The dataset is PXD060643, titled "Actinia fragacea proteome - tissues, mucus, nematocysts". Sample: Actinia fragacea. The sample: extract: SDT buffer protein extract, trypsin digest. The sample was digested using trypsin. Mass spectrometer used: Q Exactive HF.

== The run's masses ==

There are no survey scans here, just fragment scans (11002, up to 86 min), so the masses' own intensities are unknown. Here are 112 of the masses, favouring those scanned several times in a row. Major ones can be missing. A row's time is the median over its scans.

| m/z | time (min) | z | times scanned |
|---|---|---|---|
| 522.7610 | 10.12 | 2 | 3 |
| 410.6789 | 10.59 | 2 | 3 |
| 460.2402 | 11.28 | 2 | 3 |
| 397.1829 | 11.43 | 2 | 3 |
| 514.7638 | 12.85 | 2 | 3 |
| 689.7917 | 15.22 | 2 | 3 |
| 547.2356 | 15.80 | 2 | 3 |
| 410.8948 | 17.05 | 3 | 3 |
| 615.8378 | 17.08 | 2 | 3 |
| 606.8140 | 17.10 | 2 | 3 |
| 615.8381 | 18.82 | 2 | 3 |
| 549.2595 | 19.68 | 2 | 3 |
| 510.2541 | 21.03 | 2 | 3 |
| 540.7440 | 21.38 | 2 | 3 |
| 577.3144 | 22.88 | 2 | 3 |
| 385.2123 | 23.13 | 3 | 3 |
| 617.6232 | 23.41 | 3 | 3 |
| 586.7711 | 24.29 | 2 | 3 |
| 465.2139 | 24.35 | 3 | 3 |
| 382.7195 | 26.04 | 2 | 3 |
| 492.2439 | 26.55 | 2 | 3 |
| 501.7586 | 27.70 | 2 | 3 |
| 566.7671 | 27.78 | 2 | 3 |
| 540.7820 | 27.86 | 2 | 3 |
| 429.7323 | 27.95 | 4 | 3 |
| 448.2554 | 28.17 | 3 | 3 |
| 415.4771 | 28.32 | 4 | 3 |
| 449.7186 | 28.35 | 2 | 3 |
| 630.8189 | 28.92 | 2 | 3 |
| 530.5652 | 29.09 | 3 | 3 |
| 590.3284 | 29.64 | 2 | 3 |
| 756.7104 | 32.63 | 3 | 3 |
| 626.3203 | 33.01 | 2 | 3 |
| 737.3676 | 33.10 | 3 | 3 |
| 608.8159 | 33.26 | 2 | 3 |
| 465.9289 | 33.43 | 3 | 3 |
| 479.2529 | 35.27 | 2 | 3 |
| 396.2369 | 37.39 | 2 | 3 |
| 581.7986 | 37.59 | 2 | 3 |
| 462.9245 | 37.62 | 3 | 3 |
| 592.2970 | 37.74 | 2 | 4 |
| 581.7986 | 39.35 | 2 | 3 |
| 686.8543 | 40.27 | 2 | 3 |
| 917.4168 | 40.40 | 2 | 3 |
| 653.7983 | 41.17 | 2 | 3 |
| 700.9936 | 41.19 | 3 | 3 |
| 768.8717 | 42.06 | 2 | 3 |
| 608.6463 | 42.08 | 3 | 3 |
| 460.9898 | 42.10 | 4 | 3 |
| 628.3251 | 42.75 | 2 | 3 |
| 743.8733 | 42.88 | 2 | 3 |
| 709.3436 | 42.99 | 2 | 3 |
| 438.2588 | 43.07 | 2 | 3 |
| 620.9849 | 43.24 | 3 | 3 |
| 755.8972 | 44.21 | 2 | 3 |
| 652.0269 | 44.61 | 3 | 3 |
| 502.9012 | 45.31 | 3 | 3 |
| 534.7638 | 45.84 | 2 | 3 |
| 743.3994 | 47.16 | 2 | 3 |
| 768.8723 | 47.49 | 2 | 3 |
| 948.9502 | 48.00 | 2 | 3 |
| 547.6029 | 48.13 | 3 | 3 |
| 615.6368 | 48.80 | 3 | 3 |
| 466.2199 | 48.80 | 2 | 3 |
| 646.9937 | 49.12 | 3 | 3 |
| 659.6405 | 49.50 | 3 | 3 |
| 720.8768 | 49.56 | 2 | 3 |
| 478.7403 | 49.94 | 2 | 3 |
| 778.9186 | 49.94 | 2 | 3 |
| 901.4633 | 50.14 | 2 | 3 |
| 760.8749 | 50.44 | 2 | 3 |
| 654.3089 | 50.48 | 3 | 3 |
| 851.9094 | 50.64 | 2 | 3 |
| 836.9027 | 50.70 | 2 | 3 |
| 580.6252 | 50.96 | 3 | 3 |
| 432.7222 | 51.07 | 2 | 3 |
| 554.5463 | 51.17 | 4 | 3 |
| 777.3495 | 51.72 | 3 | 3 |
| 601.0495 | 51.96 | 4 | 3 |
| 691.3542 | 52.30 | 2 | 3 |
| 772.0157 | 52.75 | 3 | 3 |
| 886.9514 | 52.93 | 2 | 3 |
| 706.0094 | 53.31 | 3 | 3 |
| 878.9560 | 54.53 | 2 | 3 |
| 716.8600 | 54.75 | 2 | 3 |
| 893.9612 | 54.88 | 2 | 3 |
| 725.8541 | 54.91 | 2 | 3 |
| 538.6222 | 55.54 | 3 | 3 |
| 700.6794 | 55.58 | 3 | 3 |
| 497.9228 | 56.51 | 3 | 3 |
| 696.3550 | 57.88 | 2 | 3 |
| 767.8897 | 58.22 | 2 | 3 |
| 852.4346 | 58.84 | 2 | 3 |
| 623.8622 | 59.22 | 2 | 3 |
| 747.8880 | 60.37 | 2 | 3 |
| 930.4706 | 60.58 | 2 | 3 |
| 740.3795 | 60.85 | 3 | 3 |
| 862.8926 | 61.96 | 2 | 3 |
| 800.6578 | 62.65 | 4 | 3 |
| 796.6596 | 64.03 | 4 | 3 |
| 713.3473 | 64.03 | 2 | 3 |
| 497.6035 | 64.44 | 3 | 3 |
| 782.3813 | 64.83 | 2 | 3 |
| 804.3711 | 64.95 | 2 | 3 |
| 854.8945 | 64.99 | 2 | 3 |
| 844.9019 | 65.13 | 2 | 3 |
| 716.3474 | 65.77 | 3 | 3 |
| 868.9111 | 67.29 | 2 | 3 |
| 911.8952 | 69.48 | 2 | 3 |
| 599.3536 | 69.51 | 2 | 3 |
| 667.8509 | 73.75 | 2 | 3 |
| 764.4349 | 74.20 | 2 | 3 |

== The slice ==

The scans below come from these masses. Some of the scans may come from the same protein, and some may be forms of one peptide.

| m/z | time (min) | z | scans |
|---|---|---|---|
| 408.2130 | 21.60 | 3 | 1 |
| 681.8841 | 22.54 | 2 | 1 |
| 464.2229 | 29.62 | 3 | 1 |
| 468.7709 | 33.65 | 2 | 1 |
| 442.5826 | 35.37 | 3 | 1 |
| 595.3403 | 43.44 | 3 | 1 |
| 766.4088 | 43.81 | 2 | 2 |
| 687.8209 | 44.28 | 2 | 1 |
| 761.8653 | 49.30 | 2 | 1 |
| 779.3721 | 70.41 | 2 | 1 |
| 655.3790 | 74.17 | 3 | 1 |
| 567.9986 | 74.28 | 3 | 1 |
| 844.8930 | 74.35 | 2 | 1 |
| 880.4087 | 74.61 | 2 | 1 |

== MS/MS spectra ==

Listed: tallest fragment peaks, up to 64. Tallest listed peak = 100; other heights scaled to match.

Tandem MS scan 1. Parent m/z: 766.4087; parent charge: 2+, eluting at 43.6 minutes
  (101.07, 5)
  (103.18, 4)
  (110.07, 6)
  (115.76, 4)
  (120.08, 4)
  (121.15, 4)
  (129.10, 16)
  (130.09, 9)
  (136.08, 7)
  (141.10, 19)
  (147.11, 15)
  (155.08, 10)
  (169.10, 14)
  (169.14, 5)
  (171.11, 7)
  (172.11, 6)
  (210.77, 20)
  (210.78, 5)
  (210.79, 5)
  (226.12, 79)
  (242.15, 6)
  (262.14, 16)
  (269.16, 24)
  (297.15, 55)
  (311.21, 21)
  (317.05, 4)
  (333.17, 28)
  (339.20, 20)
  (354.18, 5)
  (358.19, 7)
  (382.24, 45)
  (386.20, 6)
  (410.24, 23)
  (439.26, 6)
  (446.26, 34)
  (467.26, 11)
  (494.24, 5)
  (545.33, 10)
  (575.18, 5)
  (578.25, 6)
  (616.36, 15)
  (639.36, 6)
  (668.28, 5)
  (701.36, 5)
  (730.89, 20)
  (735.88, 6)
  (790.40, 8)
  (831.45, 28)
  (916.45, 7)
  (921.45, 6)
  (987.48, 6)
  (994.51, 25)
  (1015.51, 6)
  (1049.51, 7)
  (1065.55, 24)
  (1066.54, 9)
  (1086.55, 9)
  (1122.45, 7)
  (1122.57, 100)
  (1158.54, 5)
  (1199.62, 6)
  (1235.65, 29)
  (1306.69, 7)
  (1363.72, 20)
Likeliest peptide: APGAIGAYSQAVIADK
How sure: 0.99
Protein: a variant or close relative of 2-iminobutanoate/2-iminopropanoate deaminase-like isoform X1 (LOC116288938, A0A6P8H5L8, Actinia tenebrosa)
Peak labels: 101.07 = imm. Q, 129.10 = y1-H2O, 130.09 = y1-NH3, 136.08 = imm. Y, 141.10 = a2, 147.11 = y1, 155.08 = int(PG), 169.10 = b2, 171.11 = int(IG), 226.12 = b3, 242.15 = int(GAI), 262.14 = y2, 269.16 = a4, 297.15 = b4, 333.17 = y3, 339.20 = int(PGAI), 382.24 = a5, 386.20 = int(SQAV), 410.24 = b5, 439.26 = a6, 446.26 = y4, 467.26 = b6, 545.33 = y5, 616.36 = y6, 701.36 = b8, 730.89 = y15++, 831.45 = y8, 916.45 = b10, 987.48 = b11, 994.51 = y9, 1065.55 = y10, 1086.55 = b12, 1122.57 = y11, 1199.62 = b13, 1235.65 = y12, 1306.69 = y13, 1363.72 = y14

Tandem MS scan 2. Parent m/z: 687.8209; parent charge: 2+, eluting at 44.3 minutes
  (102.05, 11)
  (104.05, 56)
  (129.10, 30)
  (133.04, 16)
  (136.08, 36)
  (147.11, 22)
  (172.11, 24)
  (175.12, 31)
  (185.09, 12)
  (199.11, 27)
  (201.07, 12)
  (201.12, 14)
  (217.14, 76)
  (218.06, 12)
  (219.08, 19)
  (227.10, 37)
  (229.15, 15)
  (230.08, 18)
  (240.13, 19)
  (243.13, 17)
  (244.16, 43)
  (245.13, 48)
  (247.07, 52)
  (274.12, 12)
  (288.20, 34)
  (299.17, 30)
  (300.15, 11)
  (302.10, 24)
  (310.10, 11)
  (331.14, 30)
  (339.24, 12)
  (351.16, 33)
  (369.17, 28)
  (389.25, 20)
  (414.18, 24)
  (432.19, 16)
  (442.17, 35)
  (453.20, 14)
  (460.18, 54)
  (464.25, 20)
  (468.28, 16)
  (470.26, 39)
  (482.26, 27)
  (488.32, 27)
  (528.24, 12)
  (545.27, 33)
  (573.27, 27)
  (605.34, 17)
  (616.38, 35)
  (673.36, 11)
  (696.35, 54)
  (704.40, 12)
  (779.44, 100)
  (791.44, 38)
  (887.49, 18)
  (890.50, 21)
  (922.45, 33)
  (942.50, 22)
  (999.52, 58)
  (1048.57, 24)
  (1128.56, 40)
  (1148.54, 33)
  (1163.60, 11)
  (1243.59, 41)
Likeliest peptide: MDEGYYQVTLR
How sure: 0.99
Protein: Hemicentin-1-like (LOC116295302, A0A6P8I233, Actinia tenebrosa)
Peak labels: 102.05 = imm. E, 104.05 = imm. M, 136.08 = imm. Y, 175.12 = y1, 219.08 = a2, 247.07 = b2, 288.20 = y2, 302.10 = int(DEG), 389.25 = y3, 488.32 = y4, 616.38 = y5, 779.44 = y6, 942.50 = y7, 999.52 = y8, 1128.56 = y9, 1243.59 = y10
Looks chimeric with: NPDGTVSVSFVPR, 2+, precursor 687.85. Ions: 605.34 = y5, 704.40 = y6, 791.44 = y7, 890.50 = y8, 1048.57 = y10, 1163.60 = y11

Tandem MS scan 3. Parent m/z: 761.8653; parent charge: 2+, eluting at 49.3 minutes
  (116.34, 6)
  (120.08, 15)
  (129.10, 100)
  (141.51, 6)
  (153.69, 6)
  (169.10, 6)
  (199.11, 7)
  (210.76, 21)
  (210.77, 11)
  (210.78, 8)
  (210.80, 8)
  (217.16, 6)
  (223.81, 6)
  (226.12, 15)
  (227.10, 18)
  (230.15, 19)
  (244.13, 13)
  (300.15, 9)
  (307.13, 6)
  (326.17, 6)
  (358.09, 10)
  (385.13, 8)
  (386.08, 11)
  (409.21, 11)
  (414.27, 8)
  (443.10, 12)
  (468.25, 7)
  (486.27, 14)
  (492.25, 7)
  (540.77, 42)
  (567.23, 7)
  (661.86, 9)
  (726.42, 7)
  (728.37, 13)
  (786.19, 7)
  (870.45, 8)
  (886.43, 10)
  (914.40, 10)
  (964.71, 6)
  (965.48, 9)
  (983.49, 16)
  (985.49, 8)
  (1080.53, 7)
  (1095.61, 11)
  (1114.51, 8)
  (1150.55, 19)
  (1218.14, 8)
Likeliest peptide: KIPGDTC(+57.02)VGGEDFK
How sure: 0.35
Protein: Uncharacterized protein LOC116293578 (LOC116293578, A0A6P8HWC7, Actinia tenebrosa), if the peptide is right
Peak labels: 120.08 = imm. F, 129.10 = y1-H2O, 409.21 = y3, 985.49 = b10, 1114.51 = b11

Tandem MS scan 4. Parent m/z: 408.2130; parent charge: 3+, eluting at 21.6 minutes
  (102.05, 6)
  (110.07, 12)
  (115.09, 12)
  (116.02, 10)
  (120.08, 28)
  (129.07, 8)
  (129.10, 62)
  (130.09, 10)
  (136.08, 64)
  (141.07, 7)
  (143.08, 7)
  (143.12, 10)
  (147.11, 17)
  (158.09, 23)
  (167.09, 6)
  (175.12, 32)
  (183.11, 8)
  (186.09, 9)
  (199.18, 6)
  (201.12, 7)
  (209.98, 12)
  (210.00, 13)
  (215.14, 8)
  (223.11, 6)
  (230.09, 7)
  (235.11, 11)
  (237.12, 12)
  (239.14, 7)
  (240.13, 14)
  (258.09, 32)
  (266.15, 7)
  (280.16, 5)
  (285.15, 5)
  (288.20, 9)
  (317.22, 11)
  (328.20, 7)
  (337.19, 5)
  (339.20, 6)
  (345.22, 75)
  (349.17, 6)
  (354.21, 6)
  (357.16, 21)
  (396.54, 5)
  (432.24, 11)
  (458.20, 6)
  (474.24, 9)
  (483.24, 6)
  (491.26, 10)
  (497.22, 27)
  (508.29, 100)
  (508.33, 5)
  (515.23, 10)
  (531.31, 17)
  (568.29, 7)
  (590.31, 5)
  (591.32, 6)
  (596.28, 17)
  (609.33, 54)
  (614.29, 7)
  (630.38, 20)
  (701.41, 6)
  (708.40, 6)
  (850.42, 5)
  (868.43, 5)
Likeliest peptide: EKPC(+57.02)VTYGLR
How sure: 0.99
Protein: Cytosolic non-specific dipeptidase-like isoform X1 (LOC116307316, A0A6P8J1E9, Actinia tenebrosa)
Peak labels: 102.05 = a1, 136.08 = imm. Y, 158.09 = y1-NH3, 175.12 = y1, 183.11 = int(VT-H2O), 201.12 = int(VT), 230.09 = int(PC(+57.02)-CO), 240.13 = b2-H2O, 258.09 = int(PC(+57.02)), 288.20 = y2, 328.20 = y3-NH3, 337.19 = b3-H2O, 345.22 = y3, 349.17 = b6-H2O++, 357.16 = int(PC(+57.02)V), 458.20 = int(PC(+57.02)VT), 474.24 = y8-H2O++, 483.24 = y8++, 491.26 = y4-NH3, 497.22 = b4-H2O, 508.29 = y4, 515.23 = b4, 591.32 = y5-H2O, 596.28 = b5-H2O, 609.33 = y5, 614.29 = b5, 708.40 = y6, 850.42 = y7-H2O, 868.43 = y7

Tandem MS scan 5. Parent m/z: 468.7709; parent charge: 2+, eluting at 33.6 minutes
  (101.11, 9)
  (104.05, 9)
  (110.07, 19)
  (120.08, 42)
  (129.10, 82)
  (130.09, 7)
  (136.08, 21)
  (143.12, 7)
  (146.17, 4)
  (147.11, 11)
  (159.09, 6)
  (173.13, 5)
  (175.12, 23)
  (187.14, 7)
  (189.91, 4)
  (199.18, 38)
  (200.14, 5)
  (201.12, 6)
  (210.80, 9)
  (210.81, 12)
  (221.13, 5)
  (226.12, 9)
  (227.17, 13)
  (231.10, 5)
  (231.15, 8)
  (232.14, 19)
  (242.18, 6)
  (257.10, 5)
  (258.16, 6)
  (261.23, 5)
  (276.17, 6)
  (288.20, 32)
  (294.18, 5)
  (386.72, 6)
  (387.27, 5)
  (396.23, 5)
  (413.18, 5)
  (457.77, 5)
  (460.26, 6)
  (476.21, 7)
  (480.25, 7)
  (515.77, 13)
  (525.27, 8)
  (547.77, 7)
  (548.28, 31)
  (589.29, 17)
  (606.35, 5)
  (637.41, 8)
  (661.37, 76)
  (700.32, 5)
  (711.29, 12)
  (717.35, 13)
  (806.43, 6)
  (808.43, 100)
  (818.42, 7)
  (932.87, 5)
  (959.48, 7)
Likeliest peptide: KFLMELR
How sure: 0.85
Protein: Eukaryotic translation initiation factor 4E-binding protein 1-like (LOC116289002, A0A6P8H5T2, Actinia tenebrosa)
Peak labels: 101.11 = a1, 104.05 = imm. M, 120.08 = imm. F, 175.12 = y1, 258.16 = b2-H2O, 276.17 = b2, 288.20 = y2, 460.26 = precursor-NH3++, 548.28 = y4, 661.37 = y5, 808.43 = y6

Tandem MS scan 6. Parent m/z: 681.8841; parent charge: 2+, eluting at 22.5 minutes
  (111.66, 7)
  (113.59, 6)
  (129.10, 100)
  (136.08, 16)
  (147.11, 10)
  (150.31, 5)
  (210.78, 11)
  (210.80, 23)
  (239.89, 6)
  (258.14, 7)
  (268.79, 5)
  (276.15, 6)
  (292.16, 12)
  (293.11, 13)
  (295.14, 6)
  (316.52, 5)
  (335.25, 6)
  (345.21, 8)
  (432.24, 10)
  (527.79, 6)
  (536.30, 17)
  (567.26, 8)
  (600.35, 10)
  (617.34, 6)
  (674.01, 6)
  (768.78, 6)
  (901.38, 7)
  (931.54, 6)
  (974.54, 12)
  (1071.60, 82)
Likeliest peptide: YKPTNTLLSPTK
How sure: 0.99
Protein: Hemicentin-1-like (LOC116295302, A0A6P8I233, Actinia tenebrosa)
Peak labels: 129.10 = y1-H2O, 136.08 = imm. Y, 147.11 = y1, 292.16 = b2, 345.21 = y3, 432.24 = y4, 527.79 = y10-NH3++, 536.30 = y10++, 600.35 = y11++, 974.54 = y9, 1071.60 = y10

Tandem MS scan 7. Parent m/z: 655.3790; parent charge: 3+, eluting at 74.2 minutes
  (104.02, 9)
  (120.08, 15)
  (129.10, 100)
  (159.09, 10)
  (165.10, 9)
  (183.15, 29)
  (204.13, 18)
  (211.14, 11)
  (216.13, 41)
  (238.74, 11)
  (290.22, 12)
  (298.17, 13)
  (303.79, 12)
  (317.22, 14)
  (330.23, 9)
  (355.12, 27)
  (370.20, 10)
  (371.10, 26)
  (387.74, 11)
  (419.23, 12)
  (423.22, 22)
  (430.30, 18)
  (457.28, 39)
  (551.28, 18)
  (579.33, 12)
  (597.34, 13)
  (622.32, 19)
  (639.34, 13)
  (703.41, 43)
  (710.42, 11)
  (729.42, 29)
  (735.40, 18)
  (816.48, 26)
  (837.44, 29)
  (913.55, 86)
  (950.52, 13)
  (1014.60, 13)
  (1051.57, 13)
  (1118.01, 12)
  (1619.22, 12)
Likeliest peptide: SKPPIDQALTPISWLIGK
How sure: 0.99
Protein: THAP domain-containing protein 4-like (LOC116291169, A0A6P8HNA9, Actinia tenebrosa)
Peak labels: 129.10 = y1-H2O, 159.09 = imm. W, 183.15 = int(PI-CO), 204.13 = y2, 211.14 = int(PI), 216.13 = b2, 298.17 = int(PIS), 317.22 = y3, 419.23 = b8++, 423.22 = int(PPID), 430.30 = y4, 457.28 = y8++, 551.28 = int(PPIDQ), 597.34 = int(PISWL), 622.32 = int(PPIDQA), 703.41 = y6, 710.42 = int(PISWLI), 816.48 = y7, 837.44 = b8, 913.55 = y8, 950.52 = b9, 1014.60 = y9, 1051.57 = b10

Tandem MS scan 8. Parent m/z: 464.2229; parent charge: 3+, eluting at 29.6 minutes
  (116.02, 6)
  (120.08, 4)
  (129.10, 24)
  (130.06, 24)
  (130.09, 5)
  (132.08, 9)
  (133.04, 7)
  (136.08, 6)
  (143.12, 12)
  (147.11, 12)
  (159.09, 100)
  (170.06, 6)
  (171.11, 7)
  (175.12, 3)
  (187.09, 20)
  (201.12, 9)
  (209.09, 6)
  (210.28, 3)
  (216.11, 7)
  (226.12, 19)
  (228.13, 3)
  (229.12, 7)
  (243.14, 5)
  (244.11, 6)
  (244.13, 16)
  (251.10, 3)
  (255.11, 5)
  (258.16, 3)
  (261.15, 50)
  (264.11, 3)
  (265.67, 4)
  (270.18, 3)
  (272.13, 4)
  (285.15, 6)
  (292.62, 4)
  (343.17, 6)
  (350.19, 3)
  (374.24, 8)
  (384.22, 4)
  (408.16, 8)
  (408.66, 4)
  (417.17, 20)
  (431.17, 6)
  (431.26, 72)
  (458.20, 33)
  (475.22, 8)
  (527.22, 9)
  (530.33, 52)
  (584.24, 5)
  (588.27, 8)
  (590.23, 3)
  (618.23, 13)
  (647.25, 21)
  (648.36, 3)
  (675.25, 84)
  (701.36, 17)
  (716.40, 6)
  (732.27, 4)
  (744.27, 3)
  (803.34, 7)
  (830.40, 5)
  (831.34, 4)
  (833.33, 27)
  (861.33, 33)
Likeliest peptide: DRADC(+57.02)GWVGINK
How sure: 0.99
Protein: Integumentary mucin C.1-like (LOC116298803, A0A6P8IC48, Actinia tenebrosa)
Peak labels: 129.10 = y1-H2O, 130.09 = y1-NH3, 133.04 = imm. C(cam), 143.12 = int(GI-CO), 147.11 = y1, 159.09 = imm. W, 171.11 = int(GI), 216.11 = int(GW-CO), 228.13 = int(IN), 243.14 = y2-H2O, 244.11 = int(GW), 244.13 = y2-NH3, 255.11 = b2-NH3, 261.15 = y2, 265.67 = y5++, 270.18 = int(VGI), 272.13 = b2, 285.15 = int(GIN), 343.17 = b3, 350.19 = y6-NH3++, 374.24 = y3, 384.22 = int(VGIN), 431.17 = b7++, 431.26 = y4, 458.20 = b4, 530.33 = y5, 590.23 = a5, 618.23 = b5, 647.25 = a6, 675.25 = b6, 716.40 = y6, 833.33 = a7, 861.33 = b7

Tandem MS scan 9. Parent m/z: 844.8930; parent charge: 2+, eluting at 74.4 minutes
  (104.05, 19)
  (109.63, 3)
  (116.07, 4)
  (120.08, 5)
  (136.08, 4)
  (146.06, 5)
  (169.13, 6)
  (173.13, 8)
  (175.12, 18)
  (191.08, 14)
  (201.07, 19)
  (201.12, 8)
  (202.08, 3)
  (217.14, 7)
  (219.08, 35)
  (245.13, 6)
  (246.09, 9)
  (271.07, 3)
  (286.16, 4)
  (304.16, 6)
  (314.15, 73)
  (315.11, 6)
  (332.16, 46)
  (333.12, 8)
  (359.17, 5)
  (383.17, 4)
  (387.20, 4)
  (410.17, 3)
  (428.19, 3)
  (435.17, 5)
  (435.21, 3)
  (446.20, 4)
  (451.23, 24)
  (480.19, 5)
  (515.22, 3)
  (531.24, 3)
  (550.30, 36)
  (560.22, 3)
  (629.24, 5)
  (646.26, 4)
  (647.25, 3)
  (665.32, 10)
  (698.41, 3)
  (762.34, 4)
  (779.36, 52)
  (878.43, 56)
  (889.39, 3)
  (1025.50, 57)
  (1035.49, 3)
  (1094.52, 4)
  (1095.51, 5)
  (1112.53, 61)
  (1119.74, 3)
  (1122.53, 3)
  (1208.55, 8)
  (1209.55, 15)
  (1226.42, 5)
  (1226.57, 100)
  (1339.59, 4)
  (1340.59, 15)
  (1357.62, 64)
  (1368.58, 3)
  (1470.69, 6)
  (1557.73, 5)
Likeliest peptide: MSIMNSFVNDVFER
How sure: 0.99
Protein: Histone H4 (LOC116289407, A0A6P8H706, Actinia tenebrosa)
Peak labels: 104.05 = imm. M, 120.08 = imm. F, 173.13 = int(SI-CO), 175.12 = y1, 191.08 = a2, 201.07 = b2-H2O, 201.12 = int(SI), 202.08 = int(NS), 217.14 = int(IM-CO), 219.08 = b2, 245.13 = int(IM), 246.09 = int(MN), 304.16 = y2, 314.15 = b3-H2O, 315.11 = int(MNS-H2O), 332.16 = b3, 333.12 = int(MNS), 359.17 = int(IMN), 446.20 = int(SIMN), 451.23 = y3, 480.19 = int(MNSF), 550.30 = y4, 560.22 = b5-NH3, 646.26 = b6-H2O, 647.25 = b6-NH3, 665.32 = y5, 762.34 = y6-NH3, 779.36 = y6, 878.43 = y7, 1025.50 = y8, 1094.52 = y9-H2O, 1095.51 = y9-NH3, 1112.53 = y9, 1208.55 = y10-H2O, 1209.55 = y10-NH3, 1226.57 = y10, 1339.59 = y11-H2O, 1340.59 = y11-NH3, 1357.62 = y11, 1368.58 = b12-NH3, 1470.69 = y12, 1557.73 = y13

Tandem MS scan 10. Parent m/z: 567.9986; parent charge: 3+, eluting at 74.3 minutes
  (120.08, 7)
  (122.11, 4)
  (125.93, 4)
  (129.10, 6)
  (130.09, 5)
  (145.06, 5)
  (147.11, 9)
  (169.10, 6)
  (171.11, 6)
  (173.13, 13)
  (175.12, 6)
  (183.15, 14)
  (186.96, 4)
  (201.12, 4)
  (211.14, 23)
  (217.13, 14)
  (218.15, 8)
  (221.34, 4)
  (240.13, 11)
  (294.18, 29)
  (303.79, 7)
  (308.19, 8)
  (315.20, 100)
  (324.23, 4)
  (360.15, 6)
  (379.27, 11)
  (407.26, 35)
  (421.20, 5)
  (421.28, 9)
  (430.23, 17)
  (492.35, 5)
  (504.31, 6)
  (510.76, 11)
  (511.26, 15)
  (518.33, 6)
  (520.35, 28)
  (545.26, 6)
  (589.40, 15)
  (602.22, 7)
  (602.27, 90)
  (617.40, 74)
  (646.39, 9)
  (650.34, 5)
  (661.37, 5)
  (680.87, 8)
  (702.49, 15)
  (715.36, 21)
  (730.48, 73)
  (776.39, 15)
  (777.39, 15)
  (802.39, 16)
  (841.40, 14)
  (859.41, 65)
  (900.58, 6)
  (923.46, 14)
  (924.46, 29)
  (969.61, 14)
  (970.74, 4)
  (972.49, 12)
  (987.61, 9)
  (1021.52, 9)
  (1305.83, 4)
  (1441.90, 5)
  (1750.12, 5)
Likeliest peptide: LPLPPVILGSLGDDPAK
How sure: 0.99
Protein: Cytosolic non-specific dipeptidase-like isoform X1 (LOC116307316, A0A6P8J1E9, Actinia tenebrosa)
Peak labels: 129.10 = y1-H2O, 130.09 = y1-NH3, 145.06 = int(GS), 147.11 = y1, 169.10 = int(PA), 171.11 = int(LG), 183.15 = a2, 201.12 = y2-NH3, 211.14 = b2, 218.15 = y2, 294.18 = int(PPV), 308.19 = int(PLP), 315.20 = y3, 324.23 = b3, 407.26 = int(LPPV), 421.20 = y9-H2O++, 421.28 = b4, 430.23 = y4, 504.31 = int(PLPPV), 518.33 = b5, 520.35 = int(PPVIL), 545.26 = y5, 589.40 = a6, 602.27 = y6, 617.40 = b6, 680.87 = y14-H2O++, 702.49 = a7, 715.36 = y7, 730.48 = b7, 802.39 = y8, 841.40 = y9-H2O, 859.41 = y9, 900.58 = b9, 969.61 = b10-H2O, 972.49 = y10, 987.61 = b10

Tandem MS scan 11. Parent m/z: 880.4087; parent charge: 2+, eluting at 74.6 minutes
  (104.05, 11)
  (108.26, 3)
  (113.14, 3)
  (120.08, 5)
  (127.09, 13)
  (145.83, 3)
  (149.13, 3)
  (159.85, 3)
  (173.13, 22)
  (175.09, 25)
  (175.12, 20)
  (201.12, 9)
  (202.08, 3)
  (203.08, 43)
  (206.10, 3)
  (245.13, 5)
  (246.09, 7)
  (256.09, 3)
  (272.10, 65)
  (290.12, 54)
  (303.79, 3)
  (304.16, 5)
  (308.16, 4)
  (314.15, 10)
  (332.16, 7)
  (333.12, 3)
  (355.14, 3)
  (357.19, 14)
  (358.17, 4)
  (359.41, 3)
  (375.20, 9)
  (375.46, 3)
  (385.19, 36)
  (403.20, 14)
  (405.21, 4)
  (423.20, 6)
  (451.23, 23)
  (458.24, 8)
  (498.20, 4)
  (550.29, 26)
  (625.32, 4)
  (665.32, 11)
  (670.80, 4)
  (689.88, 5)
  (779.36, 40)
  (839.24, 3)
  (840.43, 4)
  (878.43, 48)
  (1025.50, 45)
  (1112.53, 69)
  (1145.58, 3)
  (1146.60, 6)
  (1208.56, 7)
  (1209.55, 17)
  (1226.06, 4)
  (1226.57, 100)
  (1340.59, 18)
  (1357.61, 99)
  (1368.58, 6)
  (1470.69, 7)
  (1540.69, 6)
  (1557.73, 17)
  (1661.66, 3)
Compared with scan 9, the neutral mass is about 71.03 Da heavier. Shared peaks include that scan's y6, y7, y8, y9, y10, y11, y12 and y13. Shifted by that mass: that scan's b2 to 290.12 (b3 here), b3 to 403.20 (b4 here).
Likeliest peptide: AMSIMNSFVNDVFER
How sure: 0.99
Protein: Histone H4 (LOC116289407, A0A6P8H706, Actinia tenebrosa)
Peak labels: 104.05 = imm. M, 120.08 = imm. F, 173.13 = int(SI-CO), 175.09 = a2, 175.12 = y1, 201.12 = int(SI), 202.08 = int(NS), 203.08 = b2, 245.13 = int(IM), 246.09 = int(MN), 272.10 = b3-H2O, 290.12 = b3, 304.16 = y2, 314.15 = int(MSI-H2O), 332.16 = int(MSI), 333.12 = int(MNS), 375.20 = a4, 385.19 = b4-H2O, 403.20 = b4, 451.23 = y3, 550.29 = y4, 665.32 = y5, 670.80 = y11-NH3++, 779.36 = y6, 878.43 = y7, 1025.50 = y8, 1112.53 = y9, 1208.56 = y10-H2O, 1209.55 = y10-NH3, 1226.57 = y10, 1340.59 = y11-NH3, 1357.61 = y11, 1470.69 = y12, 1540.69 = y13-NH3, 1557.73 = y13

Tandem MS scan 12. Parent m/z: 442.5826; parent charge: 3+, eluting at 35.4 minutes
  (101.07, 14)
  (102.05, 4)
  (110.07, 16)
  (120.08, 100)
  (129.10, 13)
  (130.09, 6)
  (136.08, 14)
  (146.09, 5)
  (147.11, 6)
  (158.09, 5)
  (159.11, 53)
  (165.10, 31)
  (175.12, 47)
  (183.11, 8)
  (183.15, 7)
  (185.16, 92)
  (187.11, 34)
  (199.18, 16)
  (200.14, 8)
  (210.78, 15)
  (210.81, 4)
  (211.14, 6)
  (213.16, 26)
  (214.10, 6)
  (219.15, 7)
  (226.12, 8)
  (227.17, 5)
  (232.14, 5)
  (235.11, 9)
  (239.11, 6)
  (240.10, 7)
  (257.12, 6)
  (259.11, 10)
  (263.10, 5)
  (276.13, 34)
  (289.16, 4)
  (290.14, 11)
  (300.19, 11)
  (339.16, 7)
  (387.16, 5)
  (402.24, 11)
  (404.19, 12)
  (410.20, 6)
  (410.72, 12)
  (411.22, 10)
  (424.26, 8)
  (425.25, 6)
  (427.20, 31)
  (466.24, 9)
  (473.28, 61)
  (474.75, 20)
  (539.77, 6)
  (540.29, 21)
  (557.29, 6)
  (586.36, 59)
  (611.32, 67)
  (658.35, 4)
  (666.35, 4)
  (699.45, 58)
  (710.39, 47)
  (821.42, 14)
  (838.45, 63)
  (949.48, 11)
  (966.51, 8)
Likeliest peptide: LVFQQVAIHDR
How sure: 0.99
Protein: a variant or close relative of Hemicentin-1-like (LOC116295302, A0A6P8I233, Actinia tenebrosa)
Peak labels: 101.07 = imm. Q, 110.07 = imm. H, 120.08 = imm. F, 158.09 = y1-NH3, 175.12 = y1, 185.16 = a2, 213.16 = b2, 214.10 = y3++, 257.12 = int(QQ), 276.13 = int(FQ), 290.14 = y2, 404.19 = int(FQQ), 410.72 = y7-H2O++, 411.22 = y7-NH3++, 427.20 = y3, 474.75 = y8-H2O++, 540.29 = y4, 557.29 = y9++, 611.32 = y5, 710.39 = y6, 821.42 = y7-NH3, 838.45 = y7, 949.48 = y8-NH3, 966.51 = y8

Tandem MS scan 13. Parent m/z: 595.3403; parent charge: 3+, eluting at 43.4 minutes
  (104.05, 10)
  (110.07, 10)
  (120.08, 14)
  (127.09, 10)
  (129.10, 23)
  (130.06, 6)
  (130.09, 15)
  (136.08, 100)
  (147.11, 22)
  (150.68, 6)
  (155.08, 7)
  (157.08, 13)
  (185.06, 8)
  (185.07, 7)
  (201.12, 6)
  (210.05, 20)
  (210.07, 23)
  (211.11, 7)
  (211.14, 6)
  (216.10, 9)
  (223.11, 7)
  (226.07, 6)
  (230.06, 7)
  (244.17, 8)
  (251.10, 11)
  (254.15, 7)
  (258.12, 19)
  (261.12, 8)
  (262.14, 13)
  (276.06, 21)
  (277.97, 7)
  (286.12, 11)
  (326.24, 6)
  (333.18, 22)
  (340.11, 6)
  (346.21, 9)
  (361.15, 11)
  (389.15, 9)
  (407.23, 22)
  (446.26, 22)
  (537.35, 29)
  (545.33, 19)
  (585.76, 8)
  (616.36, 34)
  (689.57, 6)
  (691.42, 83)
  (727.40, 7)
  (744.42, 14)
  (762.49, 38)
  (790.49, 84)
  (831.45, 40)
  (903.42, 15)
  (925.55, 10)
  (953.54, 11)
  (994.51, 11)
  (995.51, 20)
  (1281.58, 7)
Likeliest peptide: GIRPLPGVYSQAVIADK
How sure: 0.99
Protein: 2-iminobutanoate/2-iminopropanoate deaminase-like isoform X1 (LOC116288938, A0A6P8H5L8, Actinia tenebrosa)
Peak labels: 127.09 = int(PG-CO), 129.10 = y1-H2O, 130.09 = y1-NH3, 136.08 = imm. Y, 147.11 = y1, 155.08 = int(PG), 211.14 = int(PL), 216.10 = int(SQ), 223.11 = int(YS-CO), 251.10 = int(YS), 254.15 = int(PGV), 262.14 = y2, 333.18 = y3, 346.21 = b7++, 407.23 = y8-H2O++, 446.26 = y4, 537.35 = b5, 545.33 = y5, 616.36 = y6, 691.42 = b7, 727.40 = y7-NH3, 744.42 = y7, 762.49 = a8, 790.49 = b8, 831.45 = y8, 994.51 = y9

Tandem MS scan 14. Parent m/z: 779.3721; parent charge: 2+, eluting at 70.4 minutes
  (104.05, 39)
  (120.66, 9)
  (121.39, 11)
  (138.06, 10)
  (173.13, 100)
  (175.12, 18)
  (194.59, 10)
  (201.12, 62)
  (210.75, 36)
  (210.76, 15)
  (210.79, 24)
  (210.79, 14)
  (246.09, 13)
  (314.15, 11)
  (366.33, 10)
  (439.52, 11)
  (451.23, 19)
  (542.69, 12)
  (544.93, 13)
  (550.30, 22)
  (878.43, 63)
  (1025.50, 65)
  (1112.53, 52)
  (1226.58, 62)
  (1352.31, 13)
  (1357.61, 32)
Relative to scan 9, the neutral mass is about 131.04 Da lighter. The peaks in common include that scan's y1, y3, y4, y7, y8, y9, y10 and y11. Moved by the same mass: scan 9's b3 to 201.12 (b2 here).
Likeliest peptide: SIMNSFVNDVFER
How sure: 0.99
Protein: Histone H4 (LOC116289407, A0A6P8H706, Actinia tenebrosa)
Peak labels: 104.05 = imm. M, 173.13 = a2, 175.12 = y1, 201.12 = b2, 246.09 = int(MN), 314.15 = b3-H2O, 451.23 = y3, 550.30 = y4, 878.43 = y7, 1025.50 = y8, 1112.53 = y9, 1226.58 = y10, 1357.61 = y11

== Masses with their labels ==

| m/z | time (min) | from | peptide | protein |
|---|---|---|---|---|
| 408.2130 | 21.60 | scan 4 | EKPC(+57.02)VTYGLR | Cytosolic non-specific dipeptidase-like isoform X1 (A0A6P8J1E9) |
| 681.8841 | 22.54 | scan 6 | YKPTNTLLSPTK | Hemicentin-1-like (A0A6P8I233) |
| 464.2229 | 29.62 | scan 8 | DRADC(+57.02)GWVGINK | Integumentary mucin C.1-like (A0A6P8IC48) |
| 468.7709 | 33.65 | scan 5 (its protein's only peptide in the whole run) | KFLMELR | Eukaryotic translation initiation factor 4E-binding protein 1-like (A0A6P8H5T2) (rests on one peptide) |
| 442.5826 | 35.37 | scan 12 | LVFQQVAIHDR | a variant or close relative of Hemicentin-1-like (A0A6P8I233) |
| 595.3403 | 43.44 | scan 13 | GIRPLPGVYSQAVIADK | 2-iminobutanoate/2-iminopropanoate deaminase-like isoform X1 (A0A6P8H5L8) |
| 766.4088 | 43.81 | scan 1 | APGAIGAYSQAVIADK | a variant or close relative of 2-iminobutanoate/2-iminopropanoate deaminase-like isoform X1 (A0A6P8H5L8) |
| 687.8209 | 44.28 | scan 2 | MDEGYYQVTLR | Hemicentin-1-like (A0A6P8I233) |
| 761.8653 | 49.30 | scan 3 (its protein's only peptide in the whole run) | KIPGDTC(+57.02)VGGEDFK (only a guess) | Uncharacterized protein LOC116293578 (A0A6P8HWC7), if the peptide is right (rests on one peptide) |
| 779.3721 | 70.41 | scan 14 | SIMNSFVNDVFER | Histone H4 (A0A6P8H706) |
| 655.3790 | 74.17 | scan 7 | SKPPIDQALTPISWLIGK | THAP domain-containing protein 4-like (A0A6P8HNA9) |
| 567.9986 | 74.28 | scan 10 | LPLPPVILGSLGDDPAK | Cytosolic non-specific dipeptidase-like isoform X1 (A0A6P8J1E9) |
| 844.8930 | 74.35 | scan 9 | MSIMNSFVNDVFER | Histone H4 (A0A6P8H706) |
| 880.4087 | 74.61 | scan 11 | AMSIMNSFVNDVFER | Histone H4 (A0A6P8H706) |

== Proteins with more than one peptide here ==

- Scans 1 and 13: 2 peptides of 2-iminobutanoate/2-iminopropanoate deaminase-like isoform X1 (LOC116288938, A0A6P8H5L8, Actinia tenebrosa) or of its close relatives.
- Scans 2, 6 and 12: 3 peptides of Hemicentin-1-like (LOC116295302, A0A6P8I233, Actinia tenebrosa) or of its close relatives.
- Scans 4 and 10: 2 peptides of Cytosolic non-specific dipeptidase-like isoform X1 (LOC116307316, A0A6P8J1E9, Actinia tenebrosa). These scans cover residues 77-93 and 204-213 of its 475 residues.
- Scans 9, 11 and 14: 3 peptides of Histone H4 (LOC116289407, A0A6P8H706, Actinia tenebrosa). These scans cover residues 159-173 of its 226 residues.